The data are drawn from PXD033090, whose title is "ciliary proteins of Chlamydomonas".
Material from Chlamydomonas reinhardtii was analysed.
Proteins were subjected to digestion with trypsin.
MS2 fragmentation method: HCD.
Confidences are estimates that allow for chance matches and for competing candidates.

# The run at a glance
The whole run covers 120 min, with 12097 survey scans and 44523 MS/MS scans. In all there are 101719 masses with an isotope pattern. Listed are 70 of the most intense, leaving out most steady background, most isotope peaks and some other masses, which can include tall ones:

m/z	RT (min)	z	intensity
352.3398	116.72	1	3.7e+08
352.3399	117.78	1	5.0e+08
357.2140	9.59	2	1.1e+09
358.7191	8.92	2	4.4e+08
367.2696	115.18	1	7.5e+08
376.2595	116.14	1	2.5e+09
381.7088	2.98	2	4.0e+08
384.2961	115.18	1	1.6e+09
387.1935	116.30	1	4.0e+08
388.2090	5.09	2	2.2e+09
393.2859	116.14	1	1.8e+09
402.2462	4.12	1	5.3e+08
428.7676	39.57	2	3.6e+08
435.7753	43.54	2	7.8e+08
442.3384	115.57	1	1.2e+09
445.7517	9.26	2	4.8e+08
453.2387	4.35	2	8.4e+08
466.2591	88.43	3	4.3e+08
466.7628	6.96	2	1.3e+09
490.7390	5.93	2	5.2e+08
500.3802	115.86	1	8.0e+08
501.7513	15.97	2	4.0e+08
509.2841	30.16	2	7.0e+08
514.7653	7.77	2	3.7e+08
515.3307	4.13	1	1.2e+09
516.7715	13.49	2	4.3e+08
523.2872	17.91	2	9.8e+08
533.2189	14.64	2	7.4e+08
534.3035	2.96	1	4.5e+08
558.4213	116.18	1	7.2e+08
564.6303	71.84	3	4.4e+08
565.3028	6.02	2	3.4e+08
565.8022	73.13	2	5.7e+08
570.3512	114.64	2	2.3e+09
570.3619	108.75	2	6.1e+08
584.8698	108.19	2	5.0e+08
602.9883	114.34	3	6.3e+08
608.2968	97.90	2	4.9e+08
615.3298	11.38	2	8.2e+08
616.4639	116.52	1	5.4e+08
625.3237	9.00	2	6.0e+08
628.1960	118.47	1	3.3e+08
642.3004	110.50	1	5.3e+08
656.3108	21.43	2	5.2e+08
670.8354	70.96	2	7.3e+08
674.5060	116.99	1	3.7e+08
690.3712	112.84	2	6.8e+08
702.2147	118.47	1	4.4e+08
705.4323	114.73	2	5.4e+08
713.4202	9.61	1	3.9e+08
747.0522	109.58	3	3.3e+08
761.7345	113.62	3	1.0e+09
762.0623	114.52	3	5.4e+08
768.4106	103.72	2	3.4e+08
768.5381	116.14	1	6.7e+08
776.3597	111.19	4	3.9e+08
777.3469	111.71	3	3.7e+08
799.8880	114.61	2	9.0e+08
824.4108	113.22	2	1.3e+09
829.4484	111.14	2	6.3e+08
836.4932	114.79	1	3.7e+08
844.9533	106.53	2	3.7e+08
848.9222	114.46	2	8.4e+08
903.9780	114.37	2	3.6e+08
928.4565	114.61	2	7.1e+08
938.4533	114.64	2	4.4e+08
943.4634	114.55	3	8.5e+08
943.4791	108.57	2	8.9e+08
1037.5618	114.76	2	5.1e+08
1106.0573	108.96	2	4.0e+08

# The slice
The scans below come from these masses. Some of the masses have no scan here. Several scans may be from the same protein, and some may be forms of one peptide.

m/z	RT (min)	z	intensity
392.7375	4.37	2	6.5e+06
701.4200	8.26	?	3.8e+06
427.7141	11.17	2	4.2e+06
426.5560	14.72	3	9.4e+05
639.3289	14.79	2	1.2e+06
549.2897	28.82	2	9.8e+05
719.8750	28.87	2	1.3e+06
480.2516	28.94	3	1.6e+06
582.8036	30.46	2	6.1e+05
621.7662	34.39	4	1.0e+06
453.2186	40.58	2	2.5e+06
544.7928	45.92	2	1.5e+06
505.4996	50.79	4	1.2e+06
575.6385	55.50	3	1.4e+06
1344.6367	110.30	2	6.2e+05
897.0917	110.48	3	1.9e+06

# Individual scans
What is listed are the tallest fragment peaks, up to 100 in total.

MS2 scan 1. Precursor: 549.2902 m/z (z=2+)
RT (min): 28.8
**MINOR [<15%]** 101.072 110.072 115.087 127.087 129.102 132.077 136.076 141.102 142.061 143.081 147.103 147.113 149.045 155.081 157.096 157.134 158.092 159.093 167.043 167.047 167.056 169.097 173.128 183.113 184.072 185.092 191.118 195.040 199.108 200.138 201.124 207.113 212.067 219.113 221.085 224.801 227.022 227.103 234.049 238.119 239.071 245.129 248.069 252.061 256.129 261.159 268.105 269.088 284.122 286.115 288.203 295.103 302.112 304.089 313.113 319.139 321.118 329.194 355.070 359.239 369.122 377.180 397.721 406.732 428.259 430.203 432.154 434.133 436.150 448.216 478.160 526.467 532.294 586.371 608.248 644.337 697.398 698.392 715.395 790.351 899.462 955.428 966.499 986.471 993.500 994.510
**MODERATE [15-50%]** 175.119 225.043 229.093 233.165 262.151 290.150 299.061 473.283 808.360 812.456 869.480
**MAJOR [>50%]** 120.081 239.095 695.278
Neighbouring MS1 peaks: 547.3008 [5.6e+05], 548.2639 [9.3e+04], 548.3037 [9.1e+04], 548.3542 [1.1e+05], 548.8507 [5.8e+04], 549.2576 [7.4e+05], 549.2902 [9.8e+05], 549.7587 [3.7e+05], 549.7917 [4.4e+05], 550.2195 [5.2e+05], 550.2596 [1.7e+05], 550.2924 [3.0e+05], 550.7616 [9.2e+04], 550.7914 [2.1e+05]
Candidate sequences:
1. NNGPELNAIR (confident, 99%)
Assignments: 158.092: y1-NH3, 175.119: y1, 212.067: b2-NH3, 229.093: b2, 268.105: b3-H2O, 269.088: b3-NH3, 284.122: GPE internal, 286.115: b3, 288.203: y2, 359.239: y3, 406.732: y7(2+), 473.283: y4, 586.371: y5, 697.398: y6-H2O, 698.392: y6-NH3, 812.456: y7, 869.480: y8, 966.499: y9-NH3

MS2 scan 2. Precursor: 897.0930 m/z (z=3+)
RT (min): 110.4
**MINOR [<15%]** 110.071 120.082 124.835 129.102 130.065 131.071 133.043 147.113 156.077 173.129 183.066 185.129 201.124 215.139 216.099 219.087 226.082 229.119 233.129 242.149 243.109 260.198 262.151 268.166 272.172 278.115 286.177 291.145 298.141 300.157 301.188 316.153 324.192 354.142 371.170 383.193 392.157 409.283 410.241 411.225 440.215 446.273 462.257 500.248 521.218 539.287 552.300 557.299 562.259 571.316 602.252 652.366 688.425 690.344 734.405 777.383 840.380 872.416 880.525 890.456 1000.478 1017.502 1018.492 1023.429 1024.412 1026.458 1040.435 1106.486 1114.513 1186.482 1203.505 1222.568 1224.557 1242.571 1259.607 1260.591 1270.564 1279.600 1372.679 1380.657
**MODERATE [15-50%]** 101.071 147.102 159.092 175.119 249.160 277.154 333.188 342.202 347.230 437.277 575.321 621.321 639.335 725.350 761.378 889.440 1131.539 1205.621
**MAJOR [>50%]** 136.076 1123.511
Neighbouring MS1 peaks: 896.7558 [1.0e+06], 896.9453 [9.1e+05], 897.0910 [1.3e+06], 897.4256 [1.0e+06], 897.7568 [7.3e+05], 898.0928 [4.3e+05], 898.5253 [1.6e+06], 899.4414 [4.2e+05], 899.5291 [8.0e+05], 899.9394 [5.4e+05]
Candidate sequences:
1. YIEDQYNNYLLQNQQADELASR at M+1 (confident, 99%)
Assignments: 101.071: imm(Q), 136.076: imm(Y), 175.119: y1, 249.160: a2, 262.151: y2, 277.154: b2, 333.188: y3, 371.170: QNQ internal, 392.157: YNN internal, 446.273: y4, 500.248: y9-H2O(2+), 521.218: b4, 557.299: y5-H2O, 575.321: y5, 690.344: y6, 761.378: y7, 872.416: y8-NH3, 889.440: y8, 1000.478: y9-NH3, 1017.502: y9, 1040.435: b8, 1114.513: y10-NH3, 1131.539: y10, 1186.482: b9-NH3, 1203.505: b9, 1242.571: y11-NH3, 1259.607: y11, 1372.679: y12

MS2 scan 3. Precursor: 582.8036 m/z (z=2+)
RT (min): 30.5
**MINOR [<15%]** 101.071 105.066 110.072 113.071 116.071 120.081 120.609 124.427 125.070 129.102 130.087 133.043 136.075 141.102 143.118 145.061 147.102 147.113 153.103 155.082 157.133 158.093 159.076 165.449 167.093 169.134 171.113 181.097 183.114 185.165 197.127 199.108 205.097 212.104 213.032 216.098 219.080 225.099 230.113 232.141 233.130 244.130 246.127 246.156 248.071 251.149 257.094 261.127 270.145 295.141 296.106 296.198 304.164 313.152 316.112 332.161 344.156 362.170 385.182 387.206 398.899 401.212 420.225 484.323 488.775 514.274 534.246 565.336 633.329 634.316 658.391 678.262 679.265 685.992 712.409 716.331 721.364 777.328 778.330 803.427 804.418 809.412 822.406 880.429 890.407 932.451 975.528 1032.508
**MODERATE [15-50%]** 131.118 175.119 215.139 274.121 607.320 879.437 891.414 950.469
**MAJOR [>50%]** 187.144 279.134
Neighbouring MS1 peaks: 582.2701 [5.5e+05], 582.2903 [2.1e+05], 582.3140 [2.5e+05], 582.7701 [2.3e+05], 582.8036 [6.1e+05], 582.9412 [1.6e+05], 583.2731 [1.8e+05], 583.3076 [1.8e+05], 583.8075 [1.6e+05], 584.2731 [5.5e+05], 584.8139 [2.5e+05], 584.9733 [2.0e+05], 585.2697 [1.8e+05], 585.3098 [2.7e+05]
Candidate sequences:
1. TLAGTNPTFSR (confident, 98%)
Assignments: 120.081: imm(F), 158.093: y1-NH3, 175.119: y1, 187.144: a2, 197.127: b2-H2O, 212.104: AGT-H2O internal, 215.139: b2, 230.113: AGT internal, 295.141: TNP-H2O internal, 304.164: y5(2+), 313.152: TNP internal, 344.156: AGTN internal, 607.320: y5, 721.364: y6, 822.406: y7, 879.437: y8, 932.451: y9-H2O, 950.469: y9

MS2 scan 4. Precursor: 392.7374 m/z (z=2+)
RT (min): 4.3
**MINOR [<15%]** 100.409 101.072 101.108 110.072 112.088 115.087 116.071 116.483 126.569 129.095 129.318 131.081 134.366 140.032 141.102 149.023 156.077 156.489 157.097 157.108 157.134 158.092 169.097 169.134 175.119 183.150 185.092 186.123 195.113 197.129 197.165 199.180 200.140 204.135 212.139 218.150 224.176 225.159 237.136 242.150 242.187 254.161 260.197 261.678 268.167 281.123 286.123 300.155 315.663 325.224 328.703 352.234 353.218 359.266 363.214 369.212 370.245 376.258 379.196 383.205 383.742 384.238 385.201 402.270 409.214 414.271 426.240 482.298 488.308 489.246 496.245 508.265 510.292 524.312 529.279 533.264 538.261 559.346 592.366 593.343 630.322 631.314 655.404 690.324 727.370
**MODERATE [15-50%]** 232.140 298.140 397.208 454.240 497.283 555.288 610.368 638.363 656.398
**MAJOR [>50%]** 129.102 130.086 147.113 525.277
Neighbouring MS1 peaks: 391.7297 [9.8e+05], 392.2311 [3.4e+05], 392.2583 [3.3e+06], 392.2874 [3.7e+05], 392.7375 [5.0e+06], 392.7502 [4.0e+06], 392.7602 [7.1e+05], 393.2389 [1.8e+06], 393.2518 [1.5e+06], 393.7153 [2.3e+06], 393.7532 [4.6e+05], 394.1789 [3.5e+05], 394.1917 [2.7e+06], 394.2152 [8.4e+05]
Candidate sequences:
1. RPEAALK (confident, 98%)
Assignments: 101.108: imm(K), 112.088: imm(R-NH3), 129.102: y1-H2O, 130.086: y1-NH3, 147.113: y1, 237.136: b2-NH3, 242.187: y2-H2O, 254.161: b2, 260.197: y2, 298.140: PEA internal, 383.205: b3, 402.270: y4, 454.240: b4, 497.283: a5, 525.277: b5, 610.368: a6, 638.363: b6

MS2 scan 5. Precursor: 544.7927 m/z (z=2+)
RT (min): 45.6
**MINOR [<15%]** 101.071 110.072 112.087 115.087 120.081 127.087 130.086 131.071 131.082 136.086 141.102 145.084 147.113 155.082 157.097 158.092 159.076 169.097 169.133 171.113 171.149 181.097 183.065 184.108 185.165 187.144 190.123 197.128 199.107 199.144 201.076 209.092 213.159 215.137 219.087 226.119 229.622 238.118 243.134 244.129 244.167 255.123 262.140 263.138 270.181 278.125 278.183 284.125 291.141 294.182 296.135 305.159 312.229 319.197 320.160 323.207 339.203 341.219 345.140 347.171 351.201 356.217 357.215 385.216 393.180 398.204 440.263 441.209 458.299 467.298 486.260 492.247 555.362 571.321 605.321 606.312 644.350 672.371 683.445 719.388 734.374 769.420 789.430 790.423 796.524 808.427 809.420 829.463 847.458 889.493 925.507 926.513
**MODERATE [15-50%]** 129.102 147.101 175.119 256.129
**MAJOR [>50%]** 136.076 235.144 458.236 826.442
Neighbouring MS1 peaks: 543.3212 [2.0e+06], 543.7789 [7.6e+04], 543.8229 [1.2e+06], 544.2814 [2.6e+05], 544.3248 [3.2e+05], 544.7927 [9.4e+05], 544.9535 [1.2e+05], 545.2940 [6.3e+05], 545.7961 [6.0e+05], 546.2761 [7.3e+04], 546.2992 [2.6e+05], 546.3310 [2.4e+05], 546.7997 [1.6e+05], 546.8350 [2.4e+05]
Candidate sequences:
1. YVGPTIPADR (confident, 99%)
Assignments: 112.087: imm(R-NH3), 127.087: GP-CO internal, 129.102: VG-CO internal, 136.076: imm(Y), 141.102: PA-CO internal, 155.082: GP internal, 157.097: VG internal, 158.092: y1-NH3, 169.097: PA internal, 171.113: PT-CO internal, 175.119: y1, 181.097: PT-H2O internal, 187.144: TI-CO internal, 197.128: TI-H2O internal, 199.107: PT internal, 215.137: TI internal, 235.144: a2, 238.118: GPT-H2O internal, 256.129: GPT internal, 263.138: b2, 284.125: PAD internal, 320.160: b3, 385.216: y7(2+), 441.209: y4-NH3, 458.236: y4, 571.321: y5, 672.371: y6, 769.420: y7, 808.427: y8-H2O, 809.420: y8-NH3, 826.442: y8, 925.507: y9

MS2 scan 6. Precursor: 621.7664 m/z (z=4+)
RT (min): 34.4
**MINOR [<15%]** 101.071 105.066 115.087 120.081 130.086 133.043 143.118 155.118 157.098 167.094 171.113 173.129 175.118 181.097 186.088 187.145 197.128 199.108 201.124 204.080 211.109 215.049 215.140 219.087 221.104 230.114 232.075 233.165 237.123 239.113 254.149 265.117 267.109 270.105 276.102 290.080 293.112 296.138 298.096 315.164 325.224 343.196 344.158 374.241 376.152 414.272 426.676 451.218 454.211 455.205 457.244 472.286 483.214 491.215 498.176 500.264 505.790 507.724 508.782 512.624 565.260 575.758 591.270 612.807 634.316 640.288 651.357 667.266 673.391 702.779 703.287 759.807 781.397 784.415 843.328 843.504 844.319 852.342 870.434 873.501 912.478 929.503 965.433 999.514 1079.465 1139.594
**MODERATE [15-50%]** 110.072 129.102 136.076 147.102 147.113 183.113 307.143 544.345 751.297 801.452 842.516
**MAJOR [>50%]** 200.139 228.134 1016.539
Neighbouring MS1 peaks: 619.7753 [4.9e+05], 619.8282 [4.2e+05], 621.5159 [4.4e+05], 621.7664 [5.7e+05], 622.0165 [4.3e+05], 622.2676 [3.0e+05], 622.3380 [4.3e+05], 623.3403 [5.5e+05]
Candidate sequences:
1. AC[Carbamidomethyl]EHC[Carbamidomethyl]GKPTYEANLTC[Carbamidomethyl]HFC[Carbamidomethyl]K at M+1 (confident, 99%)
Assignments: 110.072: imm(H), 120.081: imm(F), 129.102: y1-H2O, 130.086: y1-NH3, 133.043: imm(C(cam)), 136.076: imm(Y), 147.113: y1, 204.080: a2, 232.075: b2, 296.138: y4(2+), 307.143: y2, 376.152: y5(2+), 426.676: y6(2+), 454.211: y3, 483.214: y7(2+), 491.215: PTYE internal, 498.176: b4, 575.758: y9(2+), 591.270: y4, 640.288: y10(2+), 667.266: b11(2+), 702.779: b12(2+), 703.287: b12(2+) 13C, 751.297: y5, 759.807: b13(2+), 843.328: b7, 852.342: y6, 965.433: y7, 1079.465: y8

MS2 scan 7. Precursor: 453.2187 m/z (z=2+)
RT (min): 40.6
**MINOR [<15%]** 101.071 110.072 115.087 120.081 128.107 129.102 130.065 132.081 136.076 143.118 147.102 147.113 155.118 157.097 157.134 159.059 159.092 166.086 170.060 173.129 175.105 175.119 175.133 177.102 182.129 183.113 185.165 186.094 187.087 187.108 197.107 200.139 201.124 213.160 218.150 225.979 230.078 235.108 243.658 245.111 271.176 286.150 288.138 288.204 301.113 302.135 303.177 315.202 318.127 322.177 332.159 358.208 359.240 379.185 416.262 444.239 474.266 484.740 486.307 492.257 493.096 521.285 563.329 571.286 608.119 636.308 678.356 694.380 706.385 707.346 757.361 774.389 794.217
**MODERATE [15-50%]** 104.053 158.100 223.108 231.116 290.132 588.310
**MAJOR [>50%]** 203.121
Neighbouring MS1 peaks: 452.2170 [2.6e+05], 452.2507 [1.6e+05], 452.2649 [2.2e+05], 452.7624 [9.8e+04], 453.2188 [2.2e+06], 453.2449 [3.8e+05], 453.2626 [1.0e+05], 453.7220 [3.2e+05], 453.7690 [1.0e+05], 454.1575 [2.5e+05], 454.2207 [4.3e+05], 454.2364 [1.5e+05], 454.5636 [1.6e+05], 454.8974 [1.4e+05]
Candidate sequences:
1. MWNDALR (confident, 99%)
Assignments: 104.053: imm(M), 159.092: imm(W), 175.119: y1, 271.176: y2-NH3, 288.204: y2, 290.132: a2, 301.113: NDA internal, 318.127: b2, 359.240: y3, 379.185: y6-NH3(2+), 474.266: y4, 571.286: y5-NH3, 588.310: y5, 757.361: y6-NH3, 774.389: y6

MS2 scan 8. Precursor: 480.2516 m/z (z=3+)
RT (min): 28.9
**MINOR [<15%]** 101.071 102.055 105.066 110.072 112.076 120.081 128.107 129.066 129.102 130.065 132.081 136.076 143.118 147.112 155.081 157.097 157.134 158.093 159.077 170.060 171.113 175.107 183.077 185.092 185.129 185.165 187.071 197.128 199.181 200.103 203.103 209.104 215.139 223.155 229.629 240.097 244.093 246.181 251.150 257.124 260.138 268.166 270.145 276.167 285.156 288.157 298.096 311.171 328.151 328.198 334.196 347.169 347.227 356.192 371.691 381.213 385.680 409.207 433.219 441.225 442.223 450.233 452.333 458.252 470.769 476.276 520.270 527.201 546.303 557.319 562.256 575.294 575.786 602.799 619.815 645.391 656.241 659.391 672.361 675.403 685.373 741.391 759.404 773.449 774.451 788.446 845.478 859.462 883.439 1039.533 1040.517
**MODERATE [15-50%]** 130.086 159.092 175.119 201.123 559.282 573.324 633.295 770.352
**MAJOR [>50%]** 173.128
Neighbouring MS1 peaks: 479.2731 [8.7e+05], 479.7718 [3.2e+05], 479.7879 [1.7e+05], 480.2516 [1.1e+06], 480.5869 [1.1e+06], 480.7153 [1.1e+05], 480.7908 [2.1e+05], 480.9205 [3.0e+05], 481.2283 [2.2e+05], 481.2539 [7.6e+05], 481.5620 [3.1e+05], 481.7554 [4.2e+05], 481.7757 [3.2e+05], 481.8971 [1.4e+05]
Candidate sequences:
1. SIAQGVLHASQGDR (confident, 99%)
Assignments: 101.071: imm(Q), 110.072: imm(H), 129.102: GV-CO internal, 157.097: GV internal, 157.134: IA-CO internal, 158.093: y1-NH3, 159.077: AS internal, 173.128: a2, 175.119: y1, 185.129: IA internal, 200.103: AQ internal, 201.123: b2, 209.104: HA internal, 223.155: LH-CO internal, 251.150: LH internal, 257.124: AQG internal, 285.156: QGV internal, 347.169: y3, 356.192: AQGV internal, 385.680: y7(2+), 433.219: y8-H2O(2+), 442.223: y8(2+), 520.270: y10(2+), 562.256: y5, 575.786: y11-NH3(2+), 619.815: y12(2+), 633.295: y6, 770.352: y7, 788.446: b8-H2O, 883.439: y8, 1039.533: y10
Likely interfering peptide: HC[Carbamidomethyl]SAAETQVPWR, 3+, precursor 481.23. Ions: 298.096: b2, 458.252: y3, 527.201: b5, 557.319: y4, 656.241: b6, 685.373: y5

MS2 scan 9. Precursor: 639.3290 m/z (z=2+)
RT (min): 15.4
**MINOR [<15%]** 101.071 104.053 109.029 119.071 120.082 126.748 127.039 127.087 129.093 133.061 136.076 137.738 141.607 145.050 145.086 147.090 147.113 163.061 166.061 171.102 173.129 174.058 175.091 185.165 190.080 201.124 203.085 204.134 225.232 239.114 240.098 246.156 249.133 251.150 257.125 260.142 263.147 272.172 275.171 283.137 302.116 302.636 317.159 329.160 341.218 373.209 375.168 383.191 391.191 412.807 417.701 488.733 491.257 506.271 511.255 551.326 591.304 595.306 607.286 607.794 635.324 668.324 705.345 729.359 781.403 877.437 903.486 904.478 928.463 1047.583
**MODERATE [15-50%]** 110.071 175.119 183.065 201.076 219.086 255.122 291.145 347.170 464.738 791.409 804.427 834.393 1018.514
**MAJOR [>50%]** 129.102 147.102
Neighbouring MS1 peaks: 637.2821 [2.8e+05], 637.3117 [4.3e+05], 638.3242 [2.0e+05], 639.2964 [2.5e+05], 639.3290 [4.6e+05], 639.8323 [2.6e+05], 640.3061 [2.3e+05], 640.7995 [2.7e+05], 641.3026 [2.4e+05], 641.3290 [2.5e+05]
Candidate sequences:
1. MKDVVNTVSER (confident, 99%)
Assignments: 104.053: imm(M), 175.119: y1, 260.142: b2, 347.170: a3, 375.168: b3, 391.191: y3, 591.304: y5, 705.345: y6, 804.427: y7, 903.486: y8, 1018.514: y9

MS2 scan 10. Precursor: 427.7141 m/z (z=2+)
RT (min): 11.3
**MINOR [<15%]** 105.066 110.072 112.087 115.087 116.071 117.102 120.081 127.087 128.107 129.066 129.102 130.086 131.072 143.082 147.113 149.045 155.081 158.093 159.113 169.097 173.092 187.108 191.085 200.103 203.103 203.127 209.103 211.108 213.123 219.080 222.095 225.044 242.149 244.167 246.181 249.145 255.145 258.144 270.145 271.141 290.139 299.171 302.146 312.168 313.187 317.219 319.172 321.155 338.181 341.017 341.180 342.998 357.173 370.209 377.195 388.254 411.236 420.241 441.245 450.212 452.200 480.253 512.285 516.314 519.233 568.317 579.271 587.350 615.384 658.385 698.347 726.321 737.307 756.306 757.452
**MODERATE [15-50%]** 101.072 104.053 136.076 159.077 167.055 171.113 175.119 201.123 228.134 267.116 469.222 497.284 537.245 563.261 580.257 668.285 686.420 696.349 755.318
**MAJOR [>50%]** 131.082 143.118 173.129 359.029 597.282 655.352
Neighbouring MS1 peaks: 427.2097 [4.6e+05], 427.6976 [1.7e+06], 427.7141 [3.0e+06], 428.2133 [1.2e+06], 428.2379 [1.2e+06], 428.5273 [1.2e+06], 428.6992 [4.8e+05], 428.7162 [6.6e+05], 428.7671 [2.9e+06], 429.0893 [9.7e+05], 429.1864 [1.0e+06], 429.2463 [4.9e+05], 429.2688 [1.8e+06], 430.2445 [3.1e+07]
Candidate sequences:
1. SAVQMYR (confident, 99%)
Assignments: 101.072: imm(Q), 104.053: imm(M), 112.087: imm(R-NH3), 131.082: a2, 136.076: imm(Y), 158.093: y1-NH3, 159.077: b2, 175.119: y1, 258.144: b3, 299.171: AVQ internal, 321.155: y2-NH3, 338.181: y2, 452.200: y3-NH3, 469.222: y3, 579.271: y4-H2O, 580.257: y4-NH3, 597.282: y4, 696.349: y5

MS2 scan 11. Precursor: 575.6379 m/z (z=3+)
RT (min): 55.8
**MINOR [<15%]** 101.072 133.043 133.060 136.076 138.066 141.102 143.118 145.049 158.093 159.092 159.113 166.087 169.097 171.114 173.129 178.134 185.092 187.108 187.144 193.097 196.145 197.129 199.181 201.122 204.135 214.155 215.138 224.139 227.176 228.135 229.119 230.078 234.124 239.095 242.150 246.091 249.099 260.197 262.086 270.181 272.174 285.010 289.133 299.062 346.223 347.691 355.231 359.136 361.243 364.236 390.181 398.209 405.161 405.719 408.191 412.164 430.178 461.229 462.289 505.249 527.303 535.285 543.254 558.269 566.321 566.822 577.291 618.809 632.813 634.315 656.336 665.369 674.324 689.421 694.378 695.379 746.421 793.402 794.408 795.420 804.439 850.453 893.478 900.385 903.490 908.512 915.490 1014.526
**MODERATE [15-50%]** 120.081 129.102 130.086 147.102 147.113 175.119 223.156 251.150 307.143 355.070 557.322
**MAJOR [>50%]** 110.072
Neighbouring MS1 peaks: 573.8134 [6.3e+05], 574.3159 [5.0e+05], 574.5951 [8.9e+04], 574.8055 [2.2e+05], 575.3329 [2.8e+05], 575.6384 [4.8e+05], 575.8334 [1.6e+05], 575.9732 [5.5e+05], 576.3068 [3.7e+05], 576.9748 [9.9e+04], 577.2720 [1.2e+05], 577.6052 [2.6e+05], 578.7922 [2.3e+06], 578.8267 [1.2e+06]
Candidate sequences: no reliable match

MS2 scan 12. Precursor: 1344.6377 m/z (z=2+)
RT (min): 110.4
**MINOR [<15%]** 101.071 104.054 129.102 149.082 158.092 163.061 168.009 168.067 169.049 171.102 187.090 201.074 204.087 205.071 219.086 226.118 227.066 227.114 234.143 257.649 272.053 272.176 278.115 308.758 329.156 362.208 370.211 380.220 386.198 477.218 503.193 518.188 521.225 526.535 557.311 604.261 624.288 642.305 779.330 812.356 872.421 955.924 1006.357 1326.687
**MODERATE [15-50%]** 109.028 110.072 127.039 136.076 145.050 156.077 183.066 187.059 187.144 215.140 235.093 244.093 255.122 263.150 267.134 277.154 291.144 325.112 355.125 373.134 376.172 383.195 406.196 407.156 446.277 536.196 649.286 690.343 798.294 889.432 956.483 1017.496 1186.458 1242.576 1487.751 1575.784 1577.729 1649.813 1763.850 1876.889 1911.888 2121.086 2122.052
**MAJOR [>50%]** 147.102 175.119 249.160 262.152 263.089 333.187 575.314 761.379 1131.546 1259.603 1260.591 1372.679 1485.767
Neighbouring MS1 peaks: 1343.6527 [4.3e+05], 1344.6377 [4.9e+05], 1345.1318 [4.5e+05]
Candidate sequences:
1. YIEDQYNNYLLQNQQADELASR (confident, 99%)
Assignments: 101.071: imm(Q), 136.076: imm(Y), 158.092: y1-NH3, 175.119: y1, 244.093: DQ internal, 249.160: a2, 262.152: y2, 277.154: b2, 278.115: YN internal, 333.187: y3, 355.125: EDQ-H2O internal, 373.134: EDQ internal, 406.196: b3, 407.156: DQY internal, 446.277: y4, 521.225: b4, 536.196: EDQY internal, 557.311: y5-H2O, 575.314: y5, 649.286: b5, 690.343: y6, 761.379: y7, 812.356: b6, 872.421: y8-NH3, 889.432: y8, 1017.496: y9, 1131.546: y10, 1186.458: b9-NH3, 1242.576: y11-NH3, 1259.603: y11, 1372.679: y12, 1485.767: y13, 1876.889: y16

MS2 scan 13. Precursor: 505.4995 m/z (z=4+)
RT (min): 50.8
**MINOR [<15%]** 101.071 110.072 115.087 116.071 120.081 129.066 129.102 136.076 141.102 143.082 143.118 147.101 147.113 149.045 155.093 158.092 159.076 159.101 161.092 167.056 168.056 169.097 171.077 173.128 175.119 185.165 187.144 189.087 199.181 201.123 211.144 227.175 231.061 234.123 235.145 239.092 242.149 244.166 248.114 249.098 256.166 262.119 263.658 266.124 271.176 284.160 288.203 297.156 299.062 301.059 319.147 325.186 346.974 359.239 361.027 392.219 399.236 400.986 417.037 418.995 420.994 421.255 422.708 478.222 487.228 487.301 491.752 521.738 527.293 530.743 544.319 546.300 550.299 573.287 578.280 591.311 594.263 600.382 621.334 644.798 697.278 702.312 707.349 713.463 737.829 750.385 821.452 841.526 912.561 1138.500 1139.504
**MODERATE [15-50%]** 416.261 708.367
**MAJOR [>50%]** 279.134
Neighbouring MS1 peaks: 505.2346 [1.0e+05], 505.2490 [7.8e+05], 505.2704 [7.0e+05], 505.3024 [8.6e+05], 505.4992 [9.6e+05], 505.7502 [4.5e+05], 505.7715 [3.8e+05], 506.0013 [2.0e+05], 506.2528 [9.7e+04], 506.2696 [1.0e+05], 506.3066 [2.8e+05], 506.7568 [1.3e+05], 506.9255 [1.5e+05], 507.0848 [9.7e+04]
Candidate sequences:
1. HQAAGELHESIDDAQGAIR at M+1 (confident, 99%)
Assignments: 101.071: imm(Q), 110.072: imm(H), 158.092: y1-NH3, 175.119: y1, 242.149: GAI internal, 248.114: b2-H2O, 249.098: b2-NH3, 266.124: b2, 271.176: y2-NH3, 288.203: y2, 359.239: y3, 399.236: y4-NH3, 416.261: y4, 422.708: b8(2+), 478.222: b9-H2O(2+), 487.228: b9(2+), 521.738: b10-H2O(2+), 527.293: y5-NH3, 530.743: b10(2+), 544.319: y5, 578.280: b11-H2O(2+), 594.263: b6, 644.798: b12(2+), 702.312: b13(2+), 707.349: b7, 737.829: b14(2+)

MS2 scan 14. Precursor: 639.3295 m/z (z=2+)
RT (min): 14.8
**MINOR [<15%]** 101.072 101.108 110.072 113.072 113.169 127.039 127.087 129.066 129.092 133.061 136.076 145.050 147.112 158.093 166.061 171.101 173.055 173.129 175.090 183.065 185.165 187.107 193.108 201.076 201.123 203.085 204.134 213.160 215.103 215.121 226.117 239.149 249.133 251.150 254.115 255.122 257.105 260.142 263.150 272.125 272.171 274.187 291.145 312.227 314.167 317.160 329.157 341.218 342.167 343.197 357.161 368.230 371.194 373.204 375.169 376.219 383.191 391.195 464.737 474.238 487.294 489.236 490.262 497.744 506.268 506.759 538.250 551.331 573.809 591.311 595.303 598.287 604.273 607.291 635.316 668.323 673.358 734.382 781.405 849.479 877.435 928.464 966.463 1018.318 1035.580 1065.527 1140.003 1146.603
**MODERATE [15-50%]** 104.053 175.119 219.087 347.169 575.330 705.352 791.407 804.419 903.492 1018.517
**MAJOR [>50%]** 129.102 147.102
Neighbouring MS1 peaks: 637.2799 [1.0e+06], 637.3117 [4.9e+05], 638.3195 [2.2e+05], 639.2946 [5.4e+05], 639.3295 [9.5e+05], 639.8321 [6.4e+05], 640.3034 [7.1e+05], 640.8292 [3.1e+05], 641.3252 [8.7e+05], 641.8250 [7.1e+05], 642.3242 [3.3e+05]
Same precursor as scan 9. The peaks in common include that scan's b3, y1, y3, y5, y6, y7, y8 and y9.
Candidate sequences:
1. MKDVVNTVSER (confident, 99%)
Assignments: 101.108: imm(K), 104.053: imm(M), 158.093: y1-NH3, 175.119: y1, 260.142: b2, 343.197: KDV internal, 347.169: a3, 357.161: b3-H2O, 375.169: b3, 391.195: y3, 474.238: b4, 490.262: y4, 573.809: y10(2+), 591.311: y5, 705.352: y6, 804.419: y7, 903.492: y8, 1018.517: y9, 1146.603: y10

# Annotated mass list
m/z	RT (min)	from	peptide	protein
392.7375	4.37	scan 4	RPEAALK	IFT172
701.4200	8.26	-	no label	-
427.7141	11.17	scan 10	SAVQMYR	IFT172
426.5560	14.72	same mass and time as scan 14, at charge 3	MKDVVNTVSER	IFT172
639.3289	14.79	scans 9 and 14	MKDVVNTVSER	IFT172
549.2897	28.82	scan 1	NNGPELNAIR	IFT172
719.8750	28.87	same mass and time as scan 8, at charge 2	SIAQGVLHASQGDR	IFT172
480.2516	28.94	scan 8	SIAQGVLHASQGDR	IFT172
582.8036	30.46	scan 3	TLAGTNPTFSR	IFT172
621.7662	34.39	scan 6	AC[Carbamidomethyl]EHC[Carbamidomethyl]GKPTYEANLTC[Carbamidomethyl]HFC[Carbamidomethyl]K at M+1	IFT172
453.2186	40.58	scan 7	MWNDALR	IFT172
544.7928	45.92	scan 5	YVGPTIPADR	IFT172
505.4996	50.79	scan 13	HQAAGELHESIDDAQGAIR at M+1	IFT172
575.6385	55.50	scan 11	no label	-
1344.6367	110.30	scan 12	YIEDQYNNYLLQNQQADELASR	IFT172
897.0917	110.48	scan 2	YIEDQYNNYLLQNQQADELASR at M+1	IFT172

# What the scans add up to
- Scans 1, 2, 3, 4, 5, 6, 7, 8, 9, 10, 12, 13 and 14: 11 peptides of Intraflagellar transport protein 172 (IFT172, Q5DM57). These scans cover residues 1066-1072, 1234-1240, 1247-1253, 1341-1351, 1358-1376, 1389-1421, 1495-1508, 1578-1587, 1680-1699 and 1722-1731 of its 1755 residues.